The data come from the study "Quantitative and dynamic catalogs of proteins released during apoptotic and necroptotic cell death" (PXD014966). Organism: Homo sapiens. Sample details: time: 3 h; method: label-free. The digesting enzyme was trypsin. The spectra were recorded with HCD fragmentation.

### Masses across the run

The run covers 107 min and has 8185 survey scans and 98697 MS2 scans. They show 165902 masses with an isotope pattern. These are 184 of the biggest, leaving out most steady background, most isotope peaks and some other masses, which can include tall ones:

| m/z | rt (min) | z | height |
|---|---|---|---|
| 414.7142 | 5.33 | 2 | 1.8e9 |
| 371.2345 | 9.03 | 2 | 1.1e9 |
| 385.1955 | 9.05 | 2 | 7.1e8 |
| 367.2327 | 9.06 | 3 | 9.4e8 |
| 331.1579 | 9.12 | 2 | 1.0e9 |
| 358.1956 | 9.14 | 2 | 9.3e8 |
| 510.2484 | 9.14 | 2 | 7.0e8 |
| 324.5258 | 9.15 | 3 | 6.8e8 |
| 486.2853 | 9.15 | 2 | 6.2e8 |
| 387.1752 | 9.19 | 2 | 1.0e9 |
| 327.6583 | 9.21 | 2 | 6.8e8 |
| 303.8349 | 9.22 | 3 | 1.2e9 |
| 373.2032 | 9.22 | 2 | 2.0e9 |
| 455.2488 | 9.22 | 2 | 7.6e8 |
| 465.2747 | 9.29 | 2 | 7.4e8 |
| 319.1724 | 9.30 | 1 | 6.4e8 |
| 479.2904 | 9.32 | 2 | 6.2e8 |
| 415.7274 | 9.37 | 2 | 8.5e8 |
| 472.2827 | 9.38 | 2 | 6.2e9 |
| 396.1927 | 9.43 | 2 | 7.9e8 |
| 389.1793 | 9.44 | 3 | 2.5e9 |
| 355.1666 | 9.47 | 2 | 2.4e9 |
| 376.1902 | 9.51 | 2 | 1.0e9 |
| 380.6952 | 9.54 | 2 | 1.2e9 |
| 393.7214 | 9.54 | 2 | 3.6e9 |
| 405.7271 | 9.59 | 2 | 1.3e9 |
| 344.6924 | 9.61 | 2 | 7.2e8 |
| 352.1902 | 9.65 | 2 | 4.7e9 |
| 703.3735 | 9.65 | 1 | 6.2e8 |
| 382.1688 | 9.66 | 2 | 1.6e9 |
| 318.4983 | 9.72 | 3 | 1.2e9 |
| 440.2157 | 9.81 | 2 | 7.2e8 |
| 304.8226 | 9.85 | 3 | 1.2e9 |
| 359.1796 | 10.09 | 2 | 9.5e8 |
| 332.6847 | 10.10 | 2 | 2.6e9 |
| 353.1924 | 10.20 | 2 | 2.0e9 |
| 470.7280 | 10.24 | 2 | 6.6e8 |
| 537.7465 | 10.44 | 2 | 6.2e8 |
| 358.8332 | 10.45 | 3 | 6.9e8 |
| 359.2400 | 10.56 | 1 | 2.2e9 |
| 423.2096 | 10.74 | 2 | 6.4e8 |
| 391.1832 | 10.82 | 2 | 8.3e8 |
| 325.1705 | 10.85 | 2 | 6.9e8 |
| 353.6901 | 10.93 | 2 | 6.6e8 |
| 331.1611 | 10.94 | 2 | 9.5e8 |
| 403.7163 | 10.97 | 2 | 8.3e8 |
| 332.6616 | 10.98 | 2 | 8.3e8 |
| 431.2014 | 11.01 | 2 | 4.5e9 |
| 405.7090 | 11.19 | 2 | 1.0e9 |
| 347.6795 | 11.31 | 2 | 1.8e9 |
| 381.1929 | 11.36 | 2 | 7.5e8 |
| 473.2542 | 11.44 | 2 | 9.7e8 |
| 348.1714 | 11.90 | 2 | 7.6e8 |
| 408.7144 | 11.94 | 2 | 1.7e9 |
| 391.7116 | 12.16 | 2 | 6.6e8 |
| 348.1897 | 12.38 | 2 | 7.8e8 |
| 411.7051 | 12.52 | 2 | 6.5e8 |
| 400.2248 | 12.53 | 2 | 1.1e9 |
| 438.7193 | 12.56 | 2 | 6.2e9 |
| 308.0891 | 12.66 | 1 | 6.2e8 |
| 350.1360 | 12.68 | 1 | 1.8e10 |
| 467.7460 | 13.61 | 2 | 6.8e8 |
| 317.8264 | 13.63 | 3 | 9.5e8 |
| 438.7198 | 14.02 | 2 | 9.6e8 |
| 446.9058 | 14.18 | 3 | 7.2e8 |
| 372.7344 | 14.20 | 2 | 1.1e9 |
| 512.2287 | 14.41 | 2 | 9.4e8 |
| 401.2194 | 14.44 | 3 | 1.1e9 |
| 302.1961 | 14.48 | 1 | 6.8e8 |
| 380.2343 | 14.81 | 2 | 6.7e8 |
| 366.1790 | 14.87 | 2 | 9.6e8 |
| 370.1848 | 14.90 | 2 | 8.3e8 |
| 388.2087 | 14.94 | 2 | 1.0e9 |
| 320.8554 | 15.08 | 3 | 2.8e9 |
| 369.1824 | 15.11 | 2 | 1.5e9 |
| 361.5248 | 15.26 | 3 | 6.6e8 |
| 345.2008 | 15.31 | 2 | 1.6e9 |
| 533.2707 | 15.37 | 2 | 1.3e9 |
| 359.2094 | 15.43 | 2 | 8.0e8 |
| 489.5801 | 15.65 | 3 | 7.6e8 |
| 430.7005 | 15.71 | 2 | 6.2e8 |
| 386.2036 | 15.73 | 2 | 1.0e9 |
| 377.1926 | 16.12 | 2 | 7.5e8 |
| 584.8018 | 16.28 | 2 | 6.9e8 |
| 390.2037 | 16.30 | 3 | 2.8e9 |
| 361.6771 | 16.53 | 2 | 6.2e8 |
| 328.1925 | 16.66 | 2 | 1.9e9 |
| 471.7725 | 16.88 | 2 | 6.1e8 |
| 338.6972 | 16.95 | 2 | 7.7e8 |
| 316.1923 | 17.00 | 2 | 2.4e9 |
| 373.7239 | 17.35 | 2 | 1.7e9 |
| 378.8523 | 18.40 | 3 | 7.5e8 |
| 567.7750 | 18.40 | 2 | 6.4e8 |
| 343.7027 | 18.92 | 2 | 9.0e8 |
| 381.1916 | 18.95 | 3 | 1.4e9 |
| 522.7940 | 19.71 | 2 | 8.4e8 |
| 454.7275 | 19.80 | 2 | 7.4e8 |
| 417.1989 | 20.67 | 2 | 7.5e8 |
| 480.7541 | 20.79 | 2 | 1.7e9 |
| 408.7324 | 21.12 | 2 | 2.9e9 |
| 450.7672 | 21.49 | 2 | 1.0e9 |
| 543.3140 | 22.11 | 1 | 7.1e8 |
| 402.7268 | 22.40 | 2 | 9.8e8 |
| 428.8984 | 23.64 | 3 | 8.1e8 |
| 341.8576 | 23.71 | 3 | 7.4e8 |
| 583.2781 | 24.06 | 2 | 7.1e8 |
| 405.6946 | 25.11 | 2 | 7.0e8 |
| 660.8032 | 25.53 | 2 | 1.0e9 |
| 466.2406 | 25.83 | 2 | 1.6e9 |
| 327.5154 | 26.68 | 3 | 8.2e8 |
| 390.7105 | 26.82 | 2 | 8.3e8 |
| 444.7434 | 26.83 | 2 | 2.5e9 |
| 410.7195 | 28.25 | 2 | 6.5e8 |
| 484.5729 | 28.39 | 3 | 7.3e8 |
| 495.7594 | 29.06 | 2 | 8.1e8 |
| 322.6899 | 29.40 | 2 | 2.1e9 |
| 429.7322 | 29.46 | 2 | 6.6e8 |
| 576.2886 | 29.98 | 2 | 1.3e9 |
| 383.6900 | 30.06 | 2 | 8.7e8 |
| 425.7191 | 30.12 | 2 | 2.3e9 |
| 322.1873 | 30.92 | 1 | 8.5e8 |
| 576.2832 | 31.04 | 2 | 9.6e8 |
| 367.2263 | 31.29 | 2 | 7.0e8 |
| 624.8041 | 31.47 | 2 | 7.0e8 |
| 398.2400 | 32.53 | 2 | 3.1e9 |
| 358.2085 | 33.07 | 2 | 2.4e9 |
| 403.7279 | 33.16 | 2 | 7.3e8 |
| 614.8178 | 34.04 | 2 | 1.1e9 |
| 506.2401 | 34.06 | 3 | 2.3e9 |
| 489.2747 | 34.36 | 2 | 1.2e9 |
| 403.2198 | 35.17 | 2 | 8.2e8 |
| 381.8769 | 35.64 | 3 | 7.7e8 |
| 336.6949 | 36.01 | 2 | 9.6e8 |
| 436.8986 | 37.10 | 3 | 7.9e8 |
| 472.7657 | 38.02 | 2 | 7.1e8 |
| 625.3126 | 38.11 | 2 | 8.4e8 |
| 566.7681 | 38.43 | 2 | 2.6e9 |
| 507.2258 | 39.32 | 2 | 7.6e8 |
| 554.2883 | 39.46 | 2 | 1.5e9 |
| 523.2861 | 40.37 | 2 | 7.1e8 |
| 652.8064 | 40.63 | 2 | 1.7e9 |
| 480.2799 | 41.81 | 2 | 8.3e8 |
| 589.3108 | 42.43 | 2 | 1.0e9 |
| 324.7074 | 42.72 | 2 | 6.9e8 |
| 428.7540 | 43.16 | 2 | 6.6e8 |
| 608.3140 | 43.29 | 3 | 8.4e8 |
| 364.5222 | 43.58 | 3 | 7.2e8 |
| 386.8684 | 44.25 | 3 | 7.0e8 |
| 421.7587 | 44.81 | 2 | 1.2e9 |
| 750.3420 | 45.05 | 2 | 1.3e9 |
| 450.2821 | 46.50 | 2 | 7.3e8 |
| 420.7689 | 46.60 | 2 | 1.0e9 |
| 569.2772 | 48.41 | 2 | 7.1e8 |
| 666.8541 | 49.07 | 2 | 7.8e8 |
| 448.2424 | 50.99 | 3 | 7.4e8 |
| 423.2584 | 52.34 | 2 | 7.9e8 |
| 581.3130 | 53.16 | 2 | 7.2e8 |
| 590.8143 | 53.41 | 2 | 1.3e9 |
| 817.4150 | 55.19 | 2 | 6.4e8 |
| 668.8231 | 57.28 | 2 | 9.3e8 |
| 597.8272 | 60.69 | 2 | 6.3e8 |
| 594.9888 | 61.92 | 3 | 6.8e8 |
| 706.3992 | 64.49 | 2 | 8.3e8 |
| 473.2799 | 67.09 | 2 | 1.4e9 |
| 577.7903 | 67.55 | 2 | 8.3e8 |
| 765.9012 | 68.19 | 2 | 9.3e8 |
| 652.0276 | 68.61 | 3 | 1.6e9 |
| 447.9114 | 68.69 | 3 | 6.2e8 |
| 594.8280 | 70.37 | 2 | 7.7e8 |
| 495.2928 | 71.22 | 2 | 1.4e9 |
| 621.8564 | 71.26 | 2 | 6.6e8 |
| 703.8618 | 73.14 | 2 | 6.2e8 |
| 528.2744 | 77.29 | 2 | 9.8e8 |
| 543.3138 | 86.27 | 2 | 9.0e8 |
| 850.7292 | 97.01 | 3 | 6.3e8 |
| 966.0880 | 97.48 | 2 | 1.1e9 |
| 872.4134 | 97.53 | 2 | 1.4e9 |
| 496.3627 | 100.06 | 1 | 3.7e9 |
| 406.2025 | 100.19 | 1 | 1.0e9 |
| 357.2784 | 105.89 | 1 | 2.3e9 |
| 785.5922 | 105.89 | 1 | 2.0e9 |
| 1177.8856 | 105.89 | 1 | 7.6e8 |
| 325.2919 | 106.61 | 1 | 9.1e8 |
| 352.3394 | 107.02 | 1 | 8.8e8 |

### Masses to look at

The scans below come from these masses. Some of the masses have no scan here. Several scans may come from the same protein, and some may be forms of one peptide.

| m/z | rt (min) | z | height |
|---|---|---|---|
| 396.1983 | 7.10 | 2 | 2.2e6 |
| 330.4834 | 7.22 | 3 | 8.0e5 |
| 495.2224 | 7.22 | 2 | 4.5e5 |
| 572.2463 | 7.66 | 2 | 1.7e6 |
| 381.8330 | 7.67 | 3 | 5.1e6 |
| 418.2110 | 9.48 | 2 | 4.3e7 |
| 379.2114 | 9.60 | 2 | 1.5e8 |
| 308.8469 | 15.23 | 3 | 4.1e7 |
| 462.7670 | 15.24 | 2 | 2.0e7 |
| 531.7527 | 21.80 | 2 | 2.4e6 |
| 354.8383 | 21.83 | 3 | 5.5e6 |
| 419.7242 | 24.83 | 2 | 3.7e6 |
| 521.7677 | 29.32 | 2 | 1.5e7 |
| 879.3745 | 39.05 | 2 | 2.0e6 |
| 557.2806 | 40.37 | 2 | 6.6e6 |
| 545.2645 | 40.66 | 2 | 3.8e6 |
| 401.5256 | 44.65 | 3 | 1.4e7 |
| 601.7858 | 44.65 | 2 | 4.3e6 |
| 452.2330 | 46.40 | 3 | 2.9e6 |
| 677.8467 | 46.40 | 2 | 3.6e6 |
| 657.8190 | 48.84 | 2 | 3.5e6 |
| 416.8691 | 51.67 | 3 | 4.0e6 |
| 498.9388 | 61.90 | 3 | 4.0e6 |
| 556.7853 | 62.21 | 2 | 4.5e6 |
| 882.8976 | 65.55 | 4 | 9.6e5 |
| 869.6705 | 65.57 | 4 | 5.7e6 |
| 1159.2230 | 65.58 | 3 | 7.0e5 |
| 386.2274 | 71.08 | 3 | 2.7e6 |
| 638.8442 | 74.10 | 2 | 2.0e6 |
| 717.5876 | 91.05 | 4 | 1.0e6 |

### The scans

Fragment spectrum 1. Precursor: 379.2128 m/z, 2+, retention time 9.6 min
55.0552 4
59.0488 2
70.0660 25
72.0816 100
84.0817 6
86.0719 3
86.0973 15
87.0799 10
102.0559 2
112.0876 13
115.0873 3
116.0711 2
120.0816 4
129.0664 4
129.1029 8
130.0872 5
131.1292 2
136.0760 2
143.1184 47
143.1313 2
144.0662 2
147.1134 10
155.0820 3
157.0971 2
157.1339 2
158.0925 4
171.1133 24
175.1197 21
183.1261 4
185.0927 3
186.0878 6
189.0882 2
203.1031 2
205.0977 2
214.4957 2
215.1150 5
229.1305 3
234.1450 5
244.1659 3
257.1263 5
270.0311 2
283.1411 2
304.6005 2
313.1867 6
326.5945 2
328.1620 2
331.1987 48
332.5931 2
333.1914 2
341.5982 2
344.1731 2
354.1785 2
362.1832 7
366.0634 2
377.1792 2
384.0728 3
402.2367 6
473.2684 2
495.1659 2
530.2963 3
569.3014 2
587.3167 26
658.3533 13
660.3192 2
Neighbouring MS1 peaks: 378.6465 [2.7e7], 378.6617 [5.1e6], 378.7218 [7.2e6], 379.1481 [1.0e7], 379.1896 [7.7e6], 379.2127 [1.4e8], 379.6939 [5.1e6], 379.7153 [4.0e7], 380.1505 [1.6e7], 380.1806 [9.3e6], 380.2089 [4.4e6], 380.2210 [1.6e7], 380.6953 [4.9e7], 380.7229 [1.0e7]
Leading candidate: VAGGAAPSK
Certainty: 90%
Other possibilities: none found
What each peak is:
147.1134 y1
234.1450 y2
331.1987 y3
402.2367 y4
473.2684 y5
530.2963 y6
587.3167 y7
658.3533 y8
171.1133 b2
129.1029 y1-18
130.0872 y1-17
313.1867 y3-18
569.3014 y7-18
143.1184 a2
129.0664 int. AG
157.0971 int. PS-28
185.0927 int. PS
186.0878 int. AGG
257.1263 int. AGGA
70.0660 immonium P
72.0816 immonium V
84.0817 immonium K-17

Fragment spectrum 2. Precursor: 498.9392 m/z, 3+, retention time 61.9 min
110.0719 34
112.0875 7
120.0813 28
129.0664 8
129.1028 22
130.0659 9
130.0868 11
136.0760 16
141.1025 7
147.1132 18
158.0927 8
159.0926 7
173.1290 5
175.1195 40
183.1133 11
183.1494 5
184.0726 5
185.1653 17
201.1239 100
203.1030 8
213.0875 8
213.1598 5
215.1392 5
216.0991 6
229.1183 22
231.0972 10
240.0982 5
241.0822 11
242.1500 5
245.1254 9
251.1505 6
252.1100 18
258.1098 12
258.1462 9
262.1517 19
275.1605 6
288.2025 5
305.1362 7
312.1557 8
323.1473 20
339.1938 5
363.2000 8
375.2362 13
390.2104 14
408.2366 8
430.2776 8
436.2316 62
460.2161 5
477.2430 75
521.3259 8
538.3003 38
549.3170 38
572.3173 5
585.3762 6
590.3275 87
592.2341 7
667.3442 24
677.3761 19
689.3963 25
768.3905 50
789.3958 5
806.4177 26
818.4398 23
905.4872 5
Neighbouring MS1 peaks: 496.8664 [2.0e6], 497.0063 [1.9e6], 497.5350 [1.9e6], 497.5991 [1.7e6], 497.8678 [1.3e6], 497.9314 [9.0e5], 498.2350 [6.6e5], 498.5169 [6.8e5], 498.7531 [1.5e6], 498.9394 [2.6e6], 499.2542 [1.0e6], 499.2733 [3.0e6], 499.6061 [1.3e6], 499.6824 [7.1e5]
Leading candidate: HNALIQEVISQSR
Certainty: 99%
Other possibilities: none found
From: Cullin-2 (CUL2, Q13617)
What each peak is:
175.1195 y1
262.1517 y2
390.2104 y3
477.2430 y4
590.3275 y5
689.3963 y6
818.4398 y7
252.1100 b2
323.1473 b3
436.2316 b4
549.3170 b5
275.1605 b5(2+)
677.3761 b6
339.1938 b6(2+)
806.4177 b7
905.4872 b8
158.0927 y1-17
245.1254 y2-17
460.2161 y4-17
572.3173 y5-18
305.1362 b3-18
789.3958 b7-17
408.2366 a4
173.1290 int. IS-28
183.1133 int. IS-18
185.1653 int. VI-28
201.1239 int. IS
213.1598 int. VI
216.0991 int. SQ
240.0982 int. QE-18
242.1500 int. IQ
258.1098 int. QE
110.0719 immonium H
112.0875 immonium R-17
Probably co-isolated: DLTEYLSR [z=2] - b2 229.1183, y3 375.2362, y4 538.3003, y5 667.3442, y6 768.3905

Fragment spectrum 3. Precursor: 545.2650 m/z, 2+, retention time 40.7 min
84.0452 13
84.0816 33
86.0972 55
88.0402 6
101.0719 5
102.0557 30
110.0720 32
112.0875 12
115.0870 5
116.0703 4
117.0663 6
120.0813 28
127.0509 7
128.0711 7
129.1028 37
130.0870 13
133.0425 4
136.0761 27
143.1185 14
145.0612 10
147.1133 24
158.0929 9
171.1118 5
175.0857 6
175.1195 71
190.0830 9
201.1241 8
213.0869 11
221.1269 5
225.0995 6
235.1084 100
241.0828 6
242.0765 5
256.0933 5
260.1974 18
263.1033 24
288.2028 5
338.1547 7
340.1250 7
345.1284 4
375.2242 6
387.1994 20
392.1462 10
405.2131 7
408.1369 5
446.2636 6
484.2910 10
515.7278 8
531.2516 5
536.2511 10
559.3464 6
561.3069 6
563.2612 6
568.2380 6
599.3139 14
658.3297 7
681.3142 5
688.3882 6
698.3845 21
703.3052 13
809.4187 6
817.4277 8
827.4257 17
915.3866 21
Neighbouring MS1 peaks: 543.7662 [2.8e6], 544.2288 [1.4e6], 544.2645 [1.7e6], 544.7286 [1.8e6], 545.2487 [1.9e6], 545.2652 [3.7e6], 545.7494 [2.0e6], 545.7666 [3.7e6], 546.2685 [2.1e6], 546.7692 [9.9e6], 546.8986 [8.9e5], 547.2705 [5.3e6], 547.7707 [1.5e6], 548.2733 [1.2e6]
Leading candidate: DFEVDSHIK
Certainty: 99%
Other possibilities: none found
From: DENN domain-containing protein 3 (DENND3, A2RUS2)
What each peak is:
147.1133 y1
260.1974 y2
484.2910 y4
599.3139 y5
698.3845 y6
827.4257 y7
263.1033 b2
392.1462 b3
129.1028 y1-18
130.0870 y1-17
809.4187 y7-18
405.2131 y7-18(2+)
88.0402 a1
235.1084 a2
225.0995 int. SH
340.1250 int. DSH
84.0452 immonium E-18
84.0816 immonium K-17
86.0972 immonium L/I
102.0557 immonium E
110.0720 immonium H
120.0813 immonium F
Probably co-isolated: GSEEELADIK [z=2] - b2 145.0612, y3 375.2242, y4 446.2636, y5 559.3464, y6 688.3882, y7 817.4277

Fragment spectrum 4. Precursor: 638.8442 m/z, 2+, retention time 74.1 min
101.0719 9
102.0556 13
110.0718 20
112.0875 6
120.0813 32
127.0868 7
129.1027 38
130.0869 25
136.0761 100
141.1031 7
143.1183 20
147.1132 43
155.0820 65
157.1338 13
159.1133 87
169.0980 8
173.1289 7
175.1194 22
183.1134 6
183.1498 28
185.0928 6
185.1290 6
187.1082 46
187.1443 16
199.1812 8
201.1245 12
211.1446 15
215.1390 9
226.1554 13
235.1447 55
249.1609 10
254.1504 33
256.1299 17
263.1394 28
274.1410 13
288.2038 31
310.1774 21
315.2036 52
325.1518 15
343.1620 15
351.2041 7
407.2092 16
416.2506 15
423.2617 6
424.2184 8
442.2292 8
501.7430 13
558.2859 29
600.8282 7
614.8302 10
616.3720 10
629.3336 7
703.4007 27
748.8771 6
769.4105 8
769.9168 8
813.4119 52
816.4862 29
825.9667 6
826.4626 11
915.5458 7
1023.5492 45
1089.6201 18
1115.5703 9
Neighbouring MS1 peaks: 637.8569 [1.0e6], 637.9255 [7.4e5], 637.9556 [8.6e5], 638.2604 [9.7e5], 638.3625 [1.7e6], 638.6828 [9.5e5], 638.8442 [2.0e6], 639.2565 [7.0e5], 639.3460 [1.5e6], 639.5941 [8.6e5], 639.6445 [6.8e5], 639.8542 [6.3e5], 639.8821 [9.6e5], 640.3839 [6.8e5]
Leading candidate: PGVPLPSPEDLR
Certainty: 90%
Other possibilities: none found
From: 1-phosphatidylinositol 4,5-bisphosphate phosphodiesterase beta-2 (PLCB2, Q00722)
What each peak is:
175.1194 y1
288.2038 y2
813.4119 y7
407.2092 y7(2+)
1023.5492 y9
155.0820 b2
254.1504 b3
351.2041 b4
127.0868 a2
226.1554 a3
102.0556 immonium E
112.0875 immonium R-17

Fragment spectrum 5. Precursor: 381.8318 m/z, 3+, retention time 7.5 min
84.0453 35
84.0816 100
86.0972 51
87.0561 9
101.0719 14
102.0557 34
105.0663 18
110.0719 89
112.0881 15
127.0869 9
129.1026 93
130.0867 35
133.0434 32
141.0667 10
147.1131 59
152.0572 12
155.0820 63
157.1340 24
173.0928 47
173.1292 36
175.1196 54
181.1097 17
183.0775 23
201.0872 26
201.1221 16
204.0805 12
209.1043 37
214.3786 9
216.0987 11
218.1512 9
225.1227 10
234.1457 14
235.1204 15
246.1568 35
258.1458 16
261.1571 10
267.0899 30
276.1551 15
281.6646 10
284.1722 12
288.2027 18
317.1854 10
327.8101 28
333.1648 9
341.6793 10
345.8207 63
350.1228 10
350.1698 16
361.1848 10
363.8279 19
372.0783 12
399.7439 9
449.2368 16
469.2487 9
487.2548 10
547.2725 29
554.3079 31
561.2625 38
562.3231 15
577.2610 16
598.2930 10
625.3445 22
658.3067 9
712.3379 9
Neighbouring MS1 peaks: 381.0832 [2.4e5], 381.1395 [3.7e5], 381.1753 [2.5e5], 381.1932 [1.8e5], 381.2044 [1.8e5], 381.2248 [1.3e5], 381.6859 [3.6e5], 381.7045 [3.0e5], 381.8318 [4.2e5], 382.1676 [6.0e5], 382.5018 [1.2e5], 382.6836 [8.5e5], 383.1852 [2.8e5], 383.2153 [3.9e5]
Leading candidate: EAC[Carbamidomethyl]ANENAHK
Certainty: 99%
Other possibilities: none found
From: RNA-binding protein FXR1 (FXR1, P51114)
What each peak is:
147.1131 y1
284.1722 y2
469.2487 y4
598.2930 y5
712.3379 y6
201.0872 b2
129.1026 y1-18
130.0867 y1-17
183.0775 b2-18
102.0557 a1
173.0928 a2
84.0453 immonium E-18
84.0816 immonium K-17
87.0561 immonium N
110.0719 immonium H
133.0434 immonium C(cam)

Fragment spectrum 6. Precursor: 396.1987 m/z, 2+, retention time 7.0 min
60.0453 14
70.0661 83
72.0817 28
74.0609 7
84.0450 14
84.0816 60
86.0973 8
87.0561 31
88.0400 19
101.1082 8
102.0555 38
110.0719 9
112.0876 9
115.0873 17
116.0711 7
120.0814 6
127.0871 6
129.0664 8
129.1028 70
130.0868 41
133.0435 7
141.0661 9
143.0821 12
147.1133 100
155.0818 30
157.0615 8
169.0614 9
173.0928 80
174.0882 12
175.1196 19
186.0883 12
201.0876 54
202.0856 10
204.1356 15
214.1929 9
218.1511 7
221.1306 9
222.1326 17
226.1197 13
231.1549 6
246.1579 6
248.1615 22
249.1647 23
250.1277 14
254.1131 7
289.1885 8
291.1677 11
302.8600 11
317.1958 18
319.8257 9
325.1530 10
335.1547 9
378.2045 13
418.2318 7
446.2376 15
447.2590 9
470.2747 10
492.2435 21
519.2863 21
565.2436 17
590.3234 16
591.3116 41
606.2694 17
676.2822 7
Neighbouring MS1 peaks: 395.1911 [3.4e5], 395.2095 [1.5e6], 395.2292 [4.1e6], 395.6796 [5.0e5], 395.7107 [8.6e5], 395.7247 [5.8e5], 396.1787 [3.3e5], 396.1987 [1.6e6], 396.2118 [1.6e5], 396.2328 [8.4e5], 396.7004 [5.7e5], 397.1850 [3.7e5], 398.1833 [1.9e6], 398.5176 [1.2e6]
Leading candidate: AEVNSSGK
Certainty: 99%
Other possibilities: none found
From: Ubiquitin-conjugating enzyme E2 J1 (UBE2J1, Q9Y385)
What each peak is:
147.1133 y1
204.1356 y2
291.1677 y3
378.2045 y4
492.2435 y5
591.3116 y6
201.0876 b2
129.1028 y1-18
130.0868 y1-17
173.0928 a2
60.0453 immonium S
72.0817 immonium V
84.0450 immonium E-18
84.0816 immonium K-17
87.0561 immonium N
101.1082 immonium K
102.0555 immonium E

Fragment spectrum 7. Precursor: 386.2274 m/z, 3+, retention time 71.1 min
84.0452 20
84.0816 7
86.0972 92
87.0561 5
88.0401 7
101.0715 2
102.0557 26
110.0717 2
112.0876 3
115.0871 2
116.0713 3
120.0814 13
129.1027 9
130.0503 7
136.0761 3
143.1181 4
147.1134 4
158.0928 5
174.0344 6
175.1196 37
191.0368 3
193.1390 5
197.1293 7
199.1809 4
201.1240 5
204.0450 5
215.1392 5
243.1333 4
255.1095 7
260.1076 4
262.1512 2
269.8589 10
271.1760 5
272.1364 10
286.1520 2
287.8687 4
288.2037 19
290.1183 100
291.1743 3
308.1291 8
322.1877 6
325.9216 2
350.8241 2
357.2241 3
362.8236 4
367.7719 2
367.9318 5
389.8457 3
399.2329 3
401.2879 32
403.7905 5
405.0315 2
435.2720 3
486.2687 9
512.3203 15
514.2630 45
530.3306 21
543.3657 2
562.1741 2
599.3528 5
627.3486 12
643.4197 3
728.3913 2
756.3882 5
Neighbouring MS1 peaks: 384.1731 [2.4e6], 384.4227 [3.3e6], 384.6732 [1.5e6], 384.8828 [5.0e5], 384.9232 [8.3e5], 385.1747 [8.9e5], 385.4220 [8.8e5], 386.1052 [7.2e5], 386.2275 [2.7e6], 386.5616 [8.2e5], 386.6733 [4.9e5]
Leading candidate: DRLELELLR
Certainty: 99%
Other possibilities: none found
From: 1-phosphatidylinositol 4,5-bisphosphate phosphodiesterase beta-2 (PLCB2, Q00722)
What each peak is:
175.1196 y1
288.2037 y2
401.2879 y3
530.3306 y4
643.4197 y5
272.1364 b2
514.2630 b4
627.3486 b5
756.3882 b6
158.0928 y1-17
271.1760 y2-17
512.3203 y4-18
255.1095 b2-17
88.0401 a1
357.2241 a3
486.2687 a4
599.3528 a5
728.3913 a6
215.1392 int. LE-28
243.1333 int. LE
399.2329 int. RLE
84.0452 immonium E-18
86.0972 immonium L/I
102.0557 immonium E
112.0876 immonium R-17

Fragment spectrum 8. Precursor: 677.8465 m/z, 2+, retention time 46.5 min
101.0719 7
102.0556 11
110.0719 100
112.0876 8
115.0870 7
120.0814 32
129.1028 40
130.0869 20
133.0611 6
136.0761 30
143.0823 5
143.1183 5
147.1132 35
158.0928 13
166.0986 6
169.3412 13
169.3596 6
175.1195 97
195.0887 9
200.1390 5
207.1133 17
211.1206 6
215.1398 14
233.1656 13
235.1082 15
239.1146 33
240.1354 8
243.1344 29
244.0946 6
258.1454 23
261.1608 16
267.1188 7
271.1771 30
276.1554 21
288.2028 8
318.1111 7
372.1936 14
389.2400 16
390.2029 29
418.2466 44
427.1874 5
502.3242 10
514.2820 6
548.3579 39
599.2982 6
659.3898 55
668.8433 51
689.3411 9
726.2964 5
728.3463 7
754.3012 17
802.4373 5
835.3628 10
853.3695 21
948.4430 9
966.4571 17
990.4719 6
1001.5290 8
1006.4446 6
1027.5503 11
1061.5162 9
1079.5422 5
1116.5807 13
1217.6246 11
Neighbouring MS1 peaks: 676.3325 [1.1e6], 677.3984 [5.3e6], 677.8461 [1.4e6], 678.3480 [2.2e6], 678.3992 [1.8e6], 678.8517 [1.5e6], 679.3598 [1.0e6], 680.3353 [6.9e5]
Leading candidate: HTDAAEEVLLEK
Certainty: 99%
Other possibilities: none found
From: 3-hydroxyisobutyryl-CoA hydrolase, mitochondrial (HIBCH, Q6NVY1)
What each peak is:
147.1132 y1
276.1554 y2
389.2400 y3
502.3242 y4
1116.5807 y10
1217.6246 y11
239.1146 b2
754.3012 b7
853.3695 b8
427.1874 b8(2+)
966.4571 b9
1079.5422 b10
129.1028 y1-18
130.0869 y1-17
258.1454 y2-18
835.3628 b8-18
948.4430 b9-18
211.1206 a2
668.8433 p-18(2+)
102.0556 immonium E
110.0719 immonium H

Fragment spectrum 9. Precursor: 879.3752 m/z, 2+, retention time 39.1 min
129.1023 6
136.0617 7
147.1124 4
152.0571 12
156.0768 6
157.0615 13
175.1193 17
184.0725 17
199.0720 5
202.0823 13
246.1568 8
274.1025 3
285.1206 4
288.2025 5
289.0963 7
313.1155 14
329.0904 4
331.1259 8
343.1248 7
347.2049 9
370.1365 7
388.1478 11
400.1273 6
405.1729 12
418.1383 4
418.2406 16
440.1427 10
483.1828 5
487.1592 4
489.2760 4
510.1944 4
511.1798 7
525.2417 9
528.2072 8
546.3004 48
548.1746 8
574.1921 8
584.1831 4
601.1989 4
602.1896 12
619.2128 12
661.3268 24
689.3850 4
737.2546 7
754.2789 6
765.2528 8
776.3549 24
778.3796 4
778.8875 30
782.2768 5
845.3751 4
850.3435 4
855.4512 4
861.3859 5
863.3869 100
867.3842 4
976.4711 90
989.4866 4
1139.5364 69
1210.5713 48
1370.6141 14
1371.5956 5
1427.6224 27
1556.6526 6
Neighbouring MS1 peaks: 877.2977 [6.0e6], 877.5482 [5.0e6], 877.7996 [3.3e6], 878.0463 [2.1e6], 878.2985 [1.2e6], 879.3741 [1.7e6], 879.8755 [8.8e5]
Leading candidate: [Carbamidomethyl]-GSEGC[Carbamidomethyl]AYLSDDGAATAR
Certainty: 45%
Other possibilities: none found
From: C-type lectin domain family 2 member B (CLEC2B, Q92478), if the peptide is right
What each peak is:
175.1193 y1
246.1568 y2
347.2049 y3
418.2406 y4
489.2760 y5
546.3004 y6
661.3268 y7
776.3549 y8
863.3869 y9
976.4711 y10
1139.5364 y11
1210.5713 y12
1370.6141 y13
1427.6224 y14
1556.6526 y15
202.0823 b2
331.1259 b3
388.1478 b4
548.1746 b5
619.2128 b6
782.2768 b7
845.3751 y9-18
184.0725 b2-18
313.1155 b3-18
370.1365 b4-18
601.1989 b6-18
754.2789 a7
274.1025 int. SEG
289.0963 int. GC[Carbamidomethyl]A
418.1383 int. EGC[Carbamidomethyl]A

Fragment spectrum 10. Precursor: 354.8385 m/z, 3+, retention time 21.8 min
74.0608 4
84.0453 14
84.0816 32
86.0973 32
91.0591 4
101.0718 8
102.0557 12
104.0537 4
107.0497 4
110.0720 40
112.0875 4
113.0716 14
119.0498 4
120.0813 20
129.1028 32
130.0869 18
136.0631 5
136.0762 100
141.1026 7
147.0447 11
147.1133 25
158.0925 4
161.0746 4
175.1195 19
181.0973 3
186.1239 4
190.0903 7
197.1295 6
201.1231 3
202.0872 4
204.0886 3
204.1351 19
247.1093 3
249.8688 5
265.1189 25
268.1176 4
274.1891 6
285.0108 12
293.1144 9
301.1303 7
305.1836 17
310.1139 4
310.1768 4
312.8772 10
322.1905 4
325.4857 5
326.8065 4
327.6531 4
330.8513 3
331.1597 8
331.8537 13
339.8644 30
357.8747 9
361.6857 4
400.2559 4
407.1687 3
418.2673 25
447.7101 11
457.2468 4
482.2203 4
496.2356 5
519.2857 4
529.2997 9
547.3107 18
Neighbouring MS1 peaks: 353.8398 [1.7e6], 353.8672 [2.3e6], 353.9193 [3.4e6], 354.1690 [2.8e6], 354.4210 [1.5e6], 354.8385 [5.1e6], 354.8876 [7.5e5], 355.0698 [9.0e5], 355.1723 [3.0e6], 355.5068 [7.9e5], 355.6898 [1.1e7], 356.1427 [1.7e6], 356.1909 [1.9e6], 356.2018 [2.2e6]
Leading candidate: APGDHQFYK
Certainty: 99%
Other possibilities: none found
From: DENN domain-containing protein 3 (DENND3, A2RUS2)
What each peak is:
147.1133 y1
74.0608 y1(2+)
310.1768 y2
457.2468 y3
361.6857 y5(2+)
447.7101 y7(2+)
496.2356 y8(2+)
331.1597 y8(3+)
129.1028 y1-18
130.0869 y1-17
141.1026 a2
310.1139 int. GDH
407.1687 int. PGDH
84.0453 immonium Q-17
84.0816 immonium K-17
101.0718 immonium Q
110.0720 immonium H
120.0813 immonium F
136.0762 immonium Y

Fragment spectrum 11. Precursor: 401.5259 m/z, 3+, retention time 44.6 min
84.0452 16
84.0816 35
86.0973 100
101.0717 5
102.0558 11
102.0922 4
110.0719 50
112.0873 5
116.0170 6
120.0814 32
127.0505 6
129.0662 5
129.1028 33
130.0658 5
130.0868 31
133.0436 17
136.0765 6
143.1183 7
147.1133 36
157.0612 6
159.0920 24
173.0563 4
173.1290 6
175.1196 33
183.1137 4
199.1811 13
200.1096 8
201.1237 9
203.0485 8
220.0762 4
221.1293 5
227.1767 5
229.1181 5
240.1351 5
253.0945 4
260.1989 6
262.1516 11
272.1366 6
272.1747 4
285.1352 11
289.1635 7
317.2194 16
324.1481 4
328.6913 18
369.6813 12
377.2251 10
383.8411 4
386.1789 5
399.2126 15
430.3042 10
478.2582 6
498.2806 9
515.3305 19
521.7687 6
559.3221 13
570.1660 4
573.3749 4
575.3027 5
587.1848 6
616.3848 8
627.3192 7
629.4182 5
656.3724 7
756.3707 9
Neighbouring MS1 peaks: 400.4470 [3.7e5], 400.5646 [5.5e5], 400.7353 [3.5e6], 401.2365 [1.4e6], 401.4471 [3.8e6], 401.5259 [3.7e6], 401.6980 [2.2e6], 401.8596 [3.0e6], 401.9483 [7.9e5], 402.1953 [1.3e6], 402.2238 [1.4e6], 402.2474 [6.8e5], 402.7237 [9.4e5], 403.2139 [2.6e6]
Leading candidate: C[Carbamidomethyl]SSDHWIGLK
Certainty: 99%
Other possibilities: none found
From: C-type lectin domain family 2 member B (CLEC2B, Q92478)
What each peak is:
147.1133 y1
260.1989 y2
317.2194 y3
430.3042 y4
616.3848 y5
377.2251 y6(2+)
478.2582 y8(2+)
521.7687 y9(2+)
587.1848 b5
129.1028 y1-18
130.0868 y1-17
133.0436 a1
220.0762 a2
253.0945 int. DH
324.1481 int. HW
84.0816 immonium K-17
86.0973 immonium L/I
110.0719 immonium H
159.0920 immonium W
Probably co-isolated: TFHFNTVEEVHSR [z=4] - y1 175.1196, y2 262.1516, y3 399.2126, y4 498.2806, y5 627.3192, y6 756.3707

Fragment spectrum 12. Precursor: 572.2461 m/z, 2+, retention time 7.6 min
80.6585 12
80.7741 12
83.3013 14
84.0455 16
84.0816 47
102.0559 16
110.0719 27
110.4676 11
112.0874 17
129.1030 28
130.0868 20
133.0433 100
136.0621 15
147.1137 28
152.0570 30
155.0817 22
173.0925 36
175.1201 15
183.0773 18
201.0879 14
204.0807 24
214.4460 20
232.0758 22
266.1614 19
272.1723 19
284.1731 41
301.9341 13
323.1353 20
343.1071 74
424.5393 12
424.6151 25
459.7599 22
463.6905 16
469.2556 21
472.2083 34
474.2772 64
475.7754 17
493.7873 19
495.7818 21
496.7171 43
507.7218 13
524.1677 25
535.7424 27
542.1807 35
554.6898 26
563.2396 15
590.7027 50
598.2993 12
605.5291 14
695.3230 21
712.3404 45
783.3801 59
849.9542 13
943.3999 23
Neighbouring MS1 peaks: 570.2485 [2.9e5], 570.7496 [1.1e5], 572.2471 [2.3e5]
The same neutral mass as scan 5, at another charge and at about the same time. The peaks in common include scan 5's b2, y1, y2, y4, y5 and y6.
Leading candidate: EAC[Carbamidomethyl]ANENAHK
Certainty: 99%
Other possibilities: none found
From: RNA-binding protein FXR1 (FXR1, P51114)
What each peak is:
147.1137 y1
284.1731 y2
469.2556 y4
598.2993 y5
712.3404 y6
783.3801 y7
943.3999 y8
472.2083 y8(2+)
507.7218 y9(2+)
201.0879 b2
129.1030 y1-18
130.0868 y1-17
266.1614 y2-18
695.3230 y6-17
463.6905 y8-17(2+)
183.0773 b2-18
343.1071 b3-18
102.0559 a1
173.0925 a2
563.2396 p-18(2+)
84.0455 immonium E-18
84.0816 immonium K-17
110.0719 immonium H
133.0433 immonium C(cam)

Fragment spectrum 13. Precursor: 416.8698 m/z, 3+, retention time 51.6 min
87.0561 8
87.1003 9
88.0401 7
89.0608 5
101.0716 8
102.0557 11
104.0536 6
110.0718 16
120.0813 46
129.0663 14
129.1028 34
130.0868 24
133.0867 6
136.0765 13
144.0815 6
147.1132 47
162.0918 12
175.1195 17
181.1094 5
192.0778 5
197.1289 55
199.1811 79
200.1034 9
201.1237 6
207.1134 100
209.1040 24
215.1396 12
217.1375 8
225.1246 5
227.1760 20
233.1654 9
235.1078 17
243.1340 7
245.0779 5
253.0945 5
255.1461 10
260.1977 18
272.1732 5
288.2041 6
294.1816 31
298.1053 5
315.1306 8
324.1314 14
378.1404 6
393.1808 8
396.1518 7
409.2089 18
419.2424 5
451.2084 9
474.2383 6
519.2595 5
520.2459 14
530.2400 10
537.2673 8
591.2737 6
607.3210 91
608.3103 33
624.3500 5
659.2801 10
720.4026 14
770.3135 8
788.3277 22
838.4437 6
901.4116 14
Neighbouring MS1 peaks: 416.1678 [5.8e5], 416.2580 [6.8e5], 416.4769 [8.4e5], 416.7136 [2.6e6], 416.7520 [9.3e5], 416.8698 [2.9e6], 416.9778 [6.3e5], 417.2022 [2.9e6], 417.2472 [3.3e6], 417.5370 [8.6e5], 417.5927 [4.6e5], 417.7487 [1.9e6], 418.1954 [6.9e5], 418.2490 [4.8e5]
Leading candidate: SFILEEHMDK
Certainty: 99%
Other possibilities: none found
From: 3-hydroxyisobutyryl-CoA hydrolase, mitochondrial (HIBCH, Q6NVY1)
What each peak is:
147.1132 y1
393.1808 y3
530.2400 y4
659.2801 y5
788.3277 y6
901.4116 y7
451.2084 y7(2+)
235.1078 b2
129.1028 y1-18
130.0868 y1-17
770.3135 y6-18
207.1134 a2
378.1404 int. EEH-18
396.1518 int. EEH
88.0401 immonium D
102.0557 immonium E
104.0536 immonium M
110.0718 immonium H
120.0813 immonium F

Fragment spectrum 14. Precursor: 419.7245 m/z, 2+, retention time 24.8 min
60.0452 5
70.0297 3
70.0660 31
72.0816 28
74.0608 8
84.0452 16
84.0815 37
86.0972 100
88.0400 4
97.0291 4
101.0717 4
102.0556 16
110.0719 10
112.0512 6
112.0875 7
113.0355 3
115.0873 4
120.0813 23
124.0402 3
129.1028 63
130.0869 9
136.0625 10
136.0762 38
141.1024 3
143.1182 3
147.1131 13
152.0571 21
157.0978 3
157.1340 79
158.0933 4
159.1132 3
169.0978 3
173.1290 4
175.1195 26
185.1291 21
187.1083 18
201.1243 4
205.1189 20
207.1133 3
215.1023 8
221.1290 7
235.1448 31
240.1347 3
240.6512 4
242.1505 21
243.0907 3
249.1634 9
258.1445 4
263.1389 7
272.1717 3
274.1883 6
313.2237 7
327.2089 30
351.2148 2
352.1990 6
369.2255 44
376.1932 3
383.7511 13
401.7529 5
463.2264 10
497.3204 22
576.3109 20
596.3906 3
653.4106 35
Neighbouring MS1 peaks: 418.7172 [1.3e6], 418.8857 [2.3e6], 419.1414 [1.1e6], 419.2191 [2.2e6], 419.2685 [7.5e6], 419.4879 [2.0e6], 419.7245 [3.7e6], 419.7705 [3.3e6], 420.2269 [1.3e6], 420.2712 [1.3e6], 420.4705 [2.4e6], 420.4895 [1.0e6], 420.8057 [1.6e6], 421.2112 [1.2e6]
Leading candidate: YVLSGSGR
Certainty: 95%
Other possibilities: none found
From: DENN domain-containing protein 3 (DENND3, A2RUS2)
What each peak is:
175.1195 y1
376.1932 y4
463.2264 y5
576.3109 y6
263.1389 b2
158.0933 y1-17
235.1448 a2
240.1347 int. LSG-18
258.1445 int. LSG
60.0452 immonium S
72.0816 immonium V
86.0972 immonium L/I
112.0875 immonium R-17
136.0762 immonium Y
Probably co-isolated: AIGVKPPR [z=2] - b2 185.1291, b3 242.1505, y2 272.1717, y3 369.2255, y4 497.3204, y5 596.3906, y6 653.4106

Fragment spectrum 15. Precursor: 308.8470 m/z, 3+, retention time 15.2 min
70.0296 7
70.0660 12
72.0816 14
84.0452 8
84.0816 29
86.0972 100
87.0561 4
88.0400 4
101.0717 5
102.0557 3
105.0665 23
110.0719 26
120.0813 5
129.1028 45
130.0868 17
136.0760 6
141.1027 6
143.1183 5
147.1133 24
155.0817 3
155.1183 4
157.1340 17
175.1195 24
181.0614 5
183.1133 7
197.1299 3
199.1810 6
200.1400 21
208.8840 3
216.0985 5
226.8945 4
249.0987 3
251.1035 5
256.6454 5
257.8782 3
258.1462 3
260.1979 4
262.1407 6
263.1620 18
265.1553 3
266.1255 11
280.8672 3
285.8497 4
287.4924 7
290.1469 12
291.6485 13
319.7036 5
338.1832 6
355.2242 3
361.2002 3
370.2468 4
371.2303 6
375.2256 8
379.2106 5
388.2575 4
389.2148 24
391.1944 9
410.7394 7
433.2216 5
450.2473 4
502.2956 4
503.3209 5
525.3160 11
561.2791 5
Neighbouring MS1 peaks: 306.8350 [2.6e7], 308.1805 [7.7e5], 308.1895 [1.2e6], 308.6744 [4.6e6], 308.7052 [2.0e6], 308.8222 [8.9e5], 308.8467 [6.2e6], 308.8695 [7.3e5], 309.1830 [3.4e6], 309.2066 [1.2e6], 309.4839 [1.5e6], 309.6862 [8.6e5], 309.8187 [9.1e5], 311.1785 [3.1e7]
Leading candidate: SQAIHQLK
Certainty: 99%
Other possibilities: none found
From: Lysine--tRNA ligase (KARS1, Q15046)
What each peak is:
147.1133 y1
260.1979 y2
388.2575 y3
525.3160 y4
263.1620 y4(2+)
319.7036 y5(2+)
355.2242 y6(2+)
216.0985 b2
129.1028 y1-18
130.0868 y1-17
370.2468 y3-18
371.2303 y3-17
410.7394 y7-17(2+)
379.2106 int. IHQ
450.2473 int. QAIH
84.0452 immonium Q-17
84.0816 immonium K-17
86.0972 immonium L/I
101.0717 immonium Q
110.0719 immonium H

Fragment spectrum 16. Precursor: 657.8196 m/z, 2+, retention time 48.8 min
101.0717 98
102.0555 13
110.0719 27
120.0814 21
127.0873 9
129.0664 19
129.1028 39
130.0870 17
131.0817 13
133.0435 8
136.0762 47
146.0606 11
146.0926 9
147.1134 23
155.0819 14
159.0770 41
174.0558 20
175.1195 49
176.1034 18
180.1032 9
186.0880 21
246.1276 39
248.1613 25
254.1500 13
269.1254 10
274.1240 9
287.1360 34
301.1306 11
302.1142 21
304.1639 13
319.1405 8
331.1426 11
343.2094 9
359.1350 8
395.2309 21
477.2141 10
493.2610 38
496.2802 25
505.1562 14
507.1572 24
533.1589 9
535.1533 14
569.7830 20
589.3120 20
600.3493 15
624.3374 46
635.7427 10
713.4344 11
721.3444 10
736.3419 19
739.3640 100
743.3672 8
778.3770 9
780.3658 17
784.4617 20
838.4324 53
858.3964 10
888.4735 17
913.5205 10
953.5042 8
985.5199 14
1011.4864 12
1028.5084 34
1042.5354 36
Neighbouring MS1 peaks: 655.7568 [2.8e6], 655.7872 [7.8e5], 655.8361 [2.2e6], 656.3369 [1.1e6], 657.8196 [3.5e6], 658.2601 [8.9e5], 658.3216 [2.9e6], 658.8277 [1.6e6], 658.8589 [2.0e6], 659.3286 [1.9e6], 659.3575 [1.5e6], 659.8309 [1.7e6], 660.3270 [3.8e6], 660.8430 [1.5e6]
Leading candidate: TGQW[Trp->Kynurenin]VDGATFTK
Certainty: 90%
Other possibilities: none found
From: C-type lectin domain family 2 member B (CLEC2B, Q92478)
What each peak is:
147.1134 y1
248.1613 y2
395.2309 y3
496.2802 y4
624.3374 y6
739.3640 y7
838.4324 y8
1028.5084 y9
159.0770 b2
287.1360 b3
477.2141 b4
129.1028 y1-18
130.0870 y1-17
1011.4864 y9-17
569.7830 y10-18(2+)
269.1254 b3-18
131.0817 a2
101.0717 immonium Q
120.0814 immonium F

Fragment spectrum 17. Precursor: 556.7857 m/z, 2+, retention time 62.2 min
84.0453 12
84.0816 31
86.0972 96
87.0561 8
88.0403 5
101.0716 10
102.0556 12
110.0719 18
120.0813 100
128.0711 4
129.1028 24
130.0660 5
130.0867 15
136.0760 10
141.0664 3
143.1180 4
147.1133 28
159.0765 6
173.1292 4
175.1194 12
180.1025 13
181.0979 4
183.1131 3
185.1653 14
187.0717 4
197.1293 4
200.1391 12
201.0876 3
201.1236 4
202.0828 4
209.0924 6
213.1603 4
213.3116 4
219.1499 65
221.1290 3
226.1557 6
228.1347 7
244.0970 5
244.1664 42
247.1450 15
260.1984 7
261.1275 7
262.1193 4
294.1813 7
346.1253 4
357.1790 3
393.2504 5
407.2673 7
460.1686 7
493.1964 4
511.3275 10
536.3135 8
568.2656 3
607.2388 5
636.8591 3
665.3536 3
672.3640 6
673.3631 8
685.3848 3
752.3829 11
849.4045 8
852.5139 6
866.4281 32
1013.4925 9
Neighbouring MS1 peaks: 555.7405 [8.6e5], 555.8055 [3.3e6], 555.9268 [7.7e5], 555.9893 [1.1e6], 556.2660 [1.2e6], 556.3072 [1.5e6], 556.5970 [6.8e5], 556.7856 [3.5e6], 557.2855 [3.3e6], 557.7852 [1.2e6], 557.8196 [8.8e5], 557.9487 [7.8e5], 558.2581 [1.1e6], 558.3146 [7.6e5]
Leading candidate: VFNSEEFLK
Certainty: 99%
Other possibilities: none found
From: DENN domain-containing protein 3 (DENND3, A2RUS2)
What each peak is:
147.1133 y1
260.1984 y2
407.2673 y3
536.3135 y4
665.3536 y5
752.3829 y6
866.4281 y7
1013.4925 y8
247.1450 b2
129.1028 y1-18
130.0867 y1-17
849.4045 y7-17
219.1499 a2
202.0828 int. NS
262.1193 int. FN
346.1253 int. SEE
460.1686 int. NSEE
493.1964 int. SEEF
84.0453 immonium E-18
84.0816 immonium K-17
86.0972 immonium L/I
87.0561 immonium N
102.0556 immonium E
120.0813 immonium F

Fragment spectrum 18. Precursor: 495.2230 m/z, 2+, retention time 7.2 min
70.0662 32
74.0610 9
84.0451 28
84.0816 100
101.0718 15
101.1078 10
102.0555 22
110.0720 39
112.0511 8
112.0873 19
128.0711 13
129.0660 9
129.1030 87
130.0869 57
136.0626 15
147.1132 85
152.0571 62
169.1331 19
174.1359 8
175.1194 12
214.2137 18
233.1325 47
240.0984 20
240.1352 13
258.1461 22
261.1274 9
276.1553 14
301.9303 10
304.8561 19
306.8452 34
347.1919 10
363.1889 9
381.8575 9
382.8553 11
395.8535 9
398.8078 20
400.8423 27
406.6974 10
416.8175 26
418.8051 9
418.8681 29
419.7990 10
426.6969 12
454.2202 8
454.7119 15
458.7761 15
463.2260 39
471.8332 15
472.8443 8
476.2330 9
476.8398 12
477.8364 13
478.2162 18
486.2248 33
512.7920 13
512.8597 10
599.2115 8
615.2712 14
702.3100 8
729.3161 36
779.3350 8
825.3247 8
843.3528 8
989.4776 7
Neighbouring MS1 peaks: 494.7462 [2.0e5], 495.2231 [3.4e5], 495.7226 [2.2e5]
Leading candidate: M[Oxidation]INHDSEK
Certainty: 99%
Other possibilities: none found
From: Cullin-2 (CUL2, Q13617)
What each peak is:
147.1132 y1
276.1553 y2
363.1889 y3
478.2162 y4
615.2712 y5
729.3161 y6
261.1274 b2
129.1030 y1-18
130.0869 y1-17
258.1461 y2-18
779.3350 b7-64
825.3247 b7-18
233.1325 a2
463.2260 p-64(2+)
84.0451 immonium E-18
84.0816 immonium K-17
101.1078 immonium K
102.0555 immonium E
110.0720 immonium H

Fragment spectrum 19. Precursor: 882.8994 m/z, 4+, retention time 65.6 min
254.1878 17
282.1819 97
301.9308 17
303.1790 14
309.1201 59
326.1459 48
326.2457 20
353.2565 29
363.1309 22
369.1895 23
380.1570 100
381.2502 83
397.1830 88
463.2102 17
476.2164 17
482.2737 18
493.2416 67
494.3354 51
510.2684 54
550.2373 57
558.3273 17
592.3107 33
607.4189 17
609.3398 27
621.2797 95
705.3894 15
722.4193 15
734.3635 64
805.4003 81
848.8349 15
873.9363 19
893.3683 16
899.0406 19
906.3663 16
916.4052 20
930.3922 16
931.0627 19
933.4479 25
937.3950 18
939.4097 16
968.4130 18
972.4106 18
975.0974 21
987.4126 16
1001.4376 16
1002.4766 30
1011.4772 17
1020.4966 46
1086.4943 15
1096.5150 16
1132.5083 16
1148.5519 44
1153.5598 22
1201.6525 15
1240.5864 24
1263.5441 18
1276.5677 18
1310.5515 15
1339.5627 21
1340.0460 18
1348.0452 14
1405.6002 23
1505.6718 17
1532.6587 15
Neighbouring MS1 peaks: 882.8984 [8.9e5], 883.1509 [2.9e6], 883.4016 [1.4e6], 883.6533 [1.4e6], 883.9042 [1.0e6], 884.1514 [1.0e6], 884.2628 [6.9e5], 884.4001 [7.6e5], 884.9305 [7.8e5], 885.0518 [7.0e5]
Leading candidate: NNPAIVIIGNNGQIHYDHQNDGASQALASC[Carbamidomethyl]QR with an iron(III) ion in place of three protons (+52.911 Da) (unlocalised)
Certainty: 40%
Other possibilities: none found
From: Protein ERGIC-53 (LMAN1, P49257), if the peptide is right
What each peak is:
303.1790 y2
463.2102 y3
550.2373 y4
621.2797 y5
734.3635 y6
805.4003 y7
933.4479 y8
1020.4966 y9
1148.5519 y11
1505.6718 y14
326.1459 b3
397.1830 b4
510.2684 b5
609.3398 b6
722.4193 b7
1002.4766 y9-18
309.1201 b3-17
380.1570 b4-17
493.2416 b5-17
592.3107 b6-17
705.3894 b7-17
369.1895 a4
482.2737 a5
282.1819 int. PAI
326.2457 int. IVI
381.2502 int. PAIV
494.3354 int. PAIVI
607.4189 int. PAIVII

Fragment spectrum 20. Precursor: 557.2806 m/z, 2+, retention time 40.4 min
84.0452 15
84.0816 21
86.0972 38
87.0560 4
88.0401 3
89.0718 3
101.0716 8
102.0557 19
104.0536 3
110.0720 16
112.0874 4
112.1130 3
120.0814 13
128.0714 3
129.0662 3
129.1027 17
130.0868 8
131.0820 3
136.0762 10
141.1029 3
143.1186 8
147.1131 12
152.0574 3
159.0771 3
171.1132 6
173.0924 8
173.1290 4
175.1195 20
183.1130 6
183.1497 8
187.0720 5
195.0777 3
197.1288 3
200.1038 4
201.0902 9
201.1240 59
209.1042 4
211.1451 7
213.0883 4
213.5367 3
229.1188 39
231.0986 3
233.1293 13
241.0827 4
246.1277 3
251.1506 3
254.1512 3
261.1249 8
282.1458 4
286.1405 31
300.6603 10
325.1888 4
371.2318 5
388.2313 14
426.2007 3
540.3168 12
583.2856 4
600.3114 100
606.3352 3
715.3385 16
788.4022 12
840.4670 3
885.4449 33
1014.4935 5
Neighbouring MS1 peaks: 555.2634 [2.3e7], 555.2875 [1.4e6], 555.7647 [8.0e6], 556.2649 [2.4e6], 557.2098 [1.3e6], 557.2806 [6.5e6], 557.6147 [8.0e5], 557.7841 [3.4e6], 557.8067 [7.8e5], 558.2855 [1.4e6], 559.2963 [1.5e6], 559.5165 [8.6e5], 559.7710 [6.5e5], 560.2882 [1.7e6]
Leading candidate: VEGLDPDNVR
Certainty: 99%
Other possibilities: none found
From: G-patch domain and KOW motifs-containing protein (GPKOW, Q92917)
What each peak is:
175.1195 y1
388.2313 y3
600.3114 y5
300.6603 y5(2+)
715.3385 y6
885.4449 y8
1014.4935 y9
229.1188 b2
286.1405 b3
583.2856 y5-17
201.1240 a2
143.1186 int. GL-28
159.0771 int. EG-28
171.1132 int. GL
187.0720 int. EG
213.0883 int. DP
426.2007 int. PDNV
84.0452 immonium E-18
86.0972 immonium L/I
87.0560 immonium N
88.0401 immonium D
102.0557 immonium E
112.0874 immonium R-17

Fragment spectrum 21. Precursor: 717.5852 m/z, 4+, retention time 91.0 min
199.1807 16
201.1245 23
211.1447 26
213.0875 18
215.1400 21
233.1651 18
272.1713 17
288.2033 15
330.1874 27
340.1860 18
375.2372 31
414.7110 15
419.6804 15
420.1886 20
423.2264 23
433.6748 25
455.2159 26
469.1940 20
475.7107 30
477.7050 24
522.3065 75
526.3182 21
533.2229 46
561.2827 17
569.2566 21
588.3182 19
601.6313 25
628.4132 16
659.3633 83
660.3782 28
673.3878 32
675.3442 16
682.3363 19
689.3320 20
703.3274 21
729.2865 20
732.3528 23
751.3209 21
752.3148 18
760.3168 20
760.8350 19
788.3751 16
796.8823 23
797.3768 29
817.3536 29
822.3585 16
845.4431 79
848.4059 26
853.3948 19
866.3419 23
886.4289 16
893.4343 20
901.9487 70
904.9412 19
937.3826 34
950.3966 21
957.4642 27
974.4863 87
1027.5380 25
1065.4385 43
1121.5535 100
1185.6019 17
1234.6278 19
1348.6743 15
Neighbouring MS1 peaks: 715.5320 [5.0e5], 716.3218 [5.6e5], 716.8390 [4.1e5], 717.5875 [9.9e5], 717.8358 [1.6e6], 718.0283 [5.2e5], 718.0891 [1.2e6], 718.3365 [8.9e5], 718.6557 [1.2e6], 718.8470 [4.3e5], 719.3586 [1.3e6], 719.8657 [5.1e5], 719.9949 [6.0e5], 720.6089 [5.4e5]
Leading candidate: DPTDHYHAQPLEDNLFEWHFTVR
Certainty: 99%
Other possibilities: none found
From: Ubiquitin-conjugating enzyme E2 J1 (UBE2J1, Q9Y385)
What each peak is:
375.2372 y3
522.3065 y4
659.3633 y5
330.1874 y5(2+)
845.4431 y6
423.2264 y6(2+)
974.4863 y7
1121.5535 y8
561.2827 y8(2+)
1234.6278 y9
1348.6743 y10
732.3528 y11(2+)
796.8823 y12(2+)
901.9487 y14(2+)
601.6313 y14(3+)
213.0875 b2
729.2865 b6
866.3419 b7
433.6748 b7(2+)
937.3826 b8
469.1940 b8(2+)
1065.4385 b9
533.2229 b9(2+)
760.3168 b13(2+)
817.3536 b14(2+)
414.7110 y6-17(2+)
957.4642 y7-17
788.3751 y12-17(2+)
893.4343 y14-17(2+)
751.3209 b13-18(2+)
201.1245 int. TV
211.1447 int. PL
340.1860 int. PLE
455.2159 int. PLED
569.2566 int. PLEDN
797.3768 y12(2+) iso1

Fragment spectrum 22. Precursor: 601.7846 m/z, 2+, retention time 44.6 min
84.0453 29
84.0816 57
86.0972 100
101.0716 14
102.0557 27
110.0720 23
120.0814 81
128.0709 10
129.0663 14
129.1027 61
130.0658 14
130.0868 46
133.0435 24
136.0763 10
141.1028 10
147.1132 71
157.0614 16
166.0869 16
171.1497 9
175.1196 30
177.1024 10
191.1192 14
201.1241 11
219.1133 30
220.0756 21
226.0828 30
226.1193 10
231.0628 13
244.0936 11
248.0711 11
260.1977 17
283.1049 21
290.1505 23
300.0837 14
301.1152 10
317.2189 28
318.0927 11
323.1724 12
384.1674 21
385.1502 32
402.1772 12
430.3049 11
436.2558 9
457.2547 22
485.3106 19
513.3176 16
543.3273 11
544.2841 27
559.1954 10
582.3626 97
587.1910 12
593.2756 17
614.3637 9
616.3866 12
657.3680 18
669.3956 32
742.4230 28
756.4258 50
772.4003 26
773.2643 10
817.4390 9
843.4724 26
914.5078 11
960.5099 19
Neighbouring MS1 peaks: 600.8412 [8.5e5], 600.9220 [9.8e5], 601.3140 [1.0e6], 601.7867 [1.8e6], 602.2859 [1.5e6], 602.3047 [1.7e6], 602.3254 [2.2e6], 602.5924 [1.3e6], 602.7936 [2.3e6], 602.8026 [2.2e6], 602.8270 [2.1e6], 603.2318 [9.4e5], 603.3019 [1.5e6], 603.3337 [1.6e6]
The same neutral mass as scan 11, at another charge and at about the same time. Shared peaks include that scan's b5, y1, y2, y3, y4 and y5.
Leading candidate: C[Carbamidomethyl]SSDHWIGLK
Certainty: 99%
Other possibilities: none found
From: C-type lectin domain family 2 member B (CLEC2B, Q92478)
What each peak is:
147.1132 y1
260.1977 y2
317.2189 y3
430.3049 y4
616.3866 y5
248.0711 b2
587.1910 b5
773.2643 b6
129.1027 y1-18
130.0868 y1-17
133.0435 a1
220.0756 a2
559.1954 a5
593.2756 p-17(2+)
84.0816 immonium K-17
86.0972 immonium L/I
110.0720 immonium H
Probably co-isolated: FAAATGATPIAGR [z=2] - y1 175.1196, b2 219.1133, b3 290.1505, y5 513.3176, y6 614.3637, y8 742.4230, y9 843.4724, y10 914.5078

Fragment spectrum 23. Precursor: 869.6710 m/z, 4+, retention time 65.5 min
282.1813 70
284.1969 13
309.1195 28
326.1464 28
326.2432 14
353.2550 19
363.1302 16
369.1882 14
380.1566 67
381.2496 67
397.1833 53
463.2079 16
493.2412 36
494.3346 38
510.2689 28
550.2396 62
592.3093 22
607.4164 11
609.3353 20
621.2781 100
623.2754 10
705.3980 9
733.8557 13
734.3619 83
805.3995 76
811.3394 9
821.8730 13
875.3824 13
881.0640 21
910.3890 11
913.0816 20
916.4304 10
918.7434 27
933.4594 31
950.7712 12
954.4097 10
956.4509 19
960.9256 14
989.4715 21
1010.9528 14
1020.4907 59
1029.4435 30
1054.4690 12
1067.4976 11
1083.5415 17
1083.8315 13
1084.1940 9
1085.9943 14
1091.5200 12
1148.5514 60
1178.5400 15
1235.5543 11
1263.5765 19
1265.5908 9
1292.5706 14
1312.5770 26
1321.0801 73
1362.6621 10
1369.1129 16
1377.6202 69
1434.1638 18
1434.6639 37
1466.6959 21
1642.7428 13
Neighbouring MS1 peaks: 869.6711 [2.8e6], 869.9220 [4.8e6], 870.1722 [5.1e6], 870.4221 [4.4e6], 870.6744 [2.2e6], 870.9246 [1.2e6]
Leading candidate: NNPAIVIIGNNGQIHYDHQNDGASQALASC[Carbamidomethyl]QR
Certainty: 99%
Other possibilities: none found
From: Protein ERGIC-53 (LMAN1, P49257)
What each peak is:
463.2079 y3
550.2396 y4
621.2781 y5
734.3619 y6
805.3995 y7
933.4594 y8
1020.4907 y9
1091.5200 y10
1148.5514 y11
1263.5765 y12
1377.6202 y13
1642.7428 y15
821.8730 y15(2+)
960.9256 y17(2+)
1029.4435 y18(2+)
1085.9943 y19(2+)
1178.5400 y21(2+)
1235.5543 y22(2+)
1292.5706 y23(2+)
1321.0801 y24(2+)
881.0640 y24(3+)
918.7434 y25(3+)
1434.1638 y26(2+)
956.4509 y26(3+)
989.4715 y27(3+)
326.1464 b3
397.1833 b4
510.2689 b5
609.3353 b6
916.4304 y8-17
1312.5770 y24-17(2+)
1369.1129 y25-17(2+)
309.1195 b3-17
380.1566 b4-17
493.2412 b5-17
592.3093 b6-17
705.3980 b7-17
1362.6621 b26-18(2+)
369.1882 a4
282.1813 int. PAI
284.1969 int. AIV
326.2432 int. IVI
381.2496 int. PAIV
494.3346 int. PAIVI
607.4164 int. PAIVII
1434.6639 y26(2+) iso1

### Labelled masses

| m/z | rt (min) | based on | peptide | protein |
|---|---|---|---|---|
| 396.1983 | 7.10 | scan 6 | AEVNSSGK | UBE2J1 |
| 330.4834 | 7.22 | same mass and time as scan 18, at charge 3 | M[Oxidation]INHDSEK | CUL2 |
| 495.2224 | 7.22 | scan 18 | M[Oxidation]INHDSEK | CUL2 |
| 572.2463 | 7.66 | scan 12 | EAC[Carbamidomethyl]ANENAHK | FXR1 |
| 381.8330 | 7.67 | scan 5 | EAC[Carbamidomethyl]ANENAHK | FXR1 |
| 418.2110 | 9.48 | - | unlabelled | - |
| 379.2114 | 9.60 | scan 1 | VAGGAAPSK | - |
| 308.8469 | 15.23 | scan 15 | SQAIHQLK | KARS1 |
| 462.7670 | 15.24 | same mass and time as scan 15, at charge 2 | SQAIHQLK | KARS1 |
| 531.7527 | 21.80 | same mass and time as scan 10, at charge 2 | APGDHQFYK | DENND3 |
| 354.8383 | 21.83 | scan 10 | APGDHQFYK | DENND3 |
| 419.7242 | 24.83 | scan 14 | YVLSGSGR | DENND3 |
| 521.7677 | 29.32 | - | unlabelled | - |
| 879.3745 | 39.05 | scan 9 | [Carbamidomethyl]-GSEGC[Carbamidomethyl]AYLSDDGAATAR (only a guess) | CLEC2B, if the peptide is right |
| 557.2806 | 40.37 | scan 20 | VEGLDPDNVR | GPKOW |
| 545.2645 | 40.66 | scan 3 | DFEVDSHIK | DENND3 |
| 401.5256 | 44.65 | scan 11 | C[Carbamidomethyl]SSDHWIGLK | CLEC2B |
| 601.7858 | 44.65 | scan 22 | C[Carbamidomethyl]SSDHWIGLK | CLEC2B |
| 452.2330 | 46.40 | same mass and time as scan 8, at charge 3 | HTDAAEEVLLEK | HIBCH |
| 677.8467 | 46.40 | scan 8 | HTDAAEEVLLEK | HIBCH |
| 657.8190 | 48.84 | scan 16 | TGQW[Trp->Kynurenin]VDGATFTK | CLEC2B |
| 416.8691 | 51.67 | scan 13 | SFILEEHMDK | HIBCH |
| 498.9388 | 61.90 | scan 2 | HNALIQEVISQSR | CUL2 |
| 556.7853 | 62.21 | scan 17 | VFNSEEFLK | DENND3 |
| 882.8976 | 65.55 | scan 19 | NNPAIVIIGNNGQIHYDHQNDGASQALASC[Carbamidomethyl]QR, carrying an iron(III) ion in place of three protons (+52.911 Da) at an undetermined site (only a guess) | LMAN1, if the peptide is right |
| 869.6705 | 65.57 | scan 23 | NNPAIVIIGNNGQIHYDHQNDGASQALASC[Carbamidomethyl]QR | LMAN1 |
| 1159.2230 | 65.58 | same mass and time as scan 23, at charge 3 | NNPAIVIIGNNGQIHYDHQNDGASQALASC[Carbamidomethyl]QR | LMAN1 |
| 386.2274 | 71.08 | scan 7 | DRLELELLR | PLCB2 |
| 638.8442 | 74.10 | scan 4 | PGVPLPSPEDLR | PLCB2 |
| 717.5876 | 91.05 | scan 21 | DPTDHYHAQPLEDNLFEWHFTVR | UBE2J1 |

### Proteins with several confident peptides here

- Scans 2 and 18: 2 peptides of Cullin-2 (CUL2, Q13617). These scans cover residues 622-629 and 696-708 of its 745 residues.
- Scans 3, 10, 14 and 17: 4 peptides of DENN domain-containing protein 3 (DENND3, A2RUS2). These scans cover residues 138-146, 383-391, 394-402 and 1180-1187 of its 1198 residues.
- Scans 4 and 7: 2 peptides of 1-phosphatidylinositol 4,5-bisphosphate phosphodiesterase beta-2 (PLCB2, Q00722). These scans cover residues 444-455 and 985-993 of its 1185 residues.
- Scans 6 and 21: 2 peptides of Ubiquitin-conjugating enzyme E2 J1 (UBE2J1, Q9Y385). These scans cover residues 24-46 and 187-194 of its 318 residues.
- Scans 8 and 13: 2 peptides of 3-hydroxyisobutyryl-CoA hydrolase, mitochondrial (HIBCH, Q6NVY1). These scans cover residues 31-42 and 258-267 of its 386 residues.
- Scans 11, 16 and 22: 2 peptides of C-type lectin domain family 2 member B (CLEC2B, Q92478). These scans cover residues 87-96 and 102-113 of its 149 residues. Scan 9 may belong here too.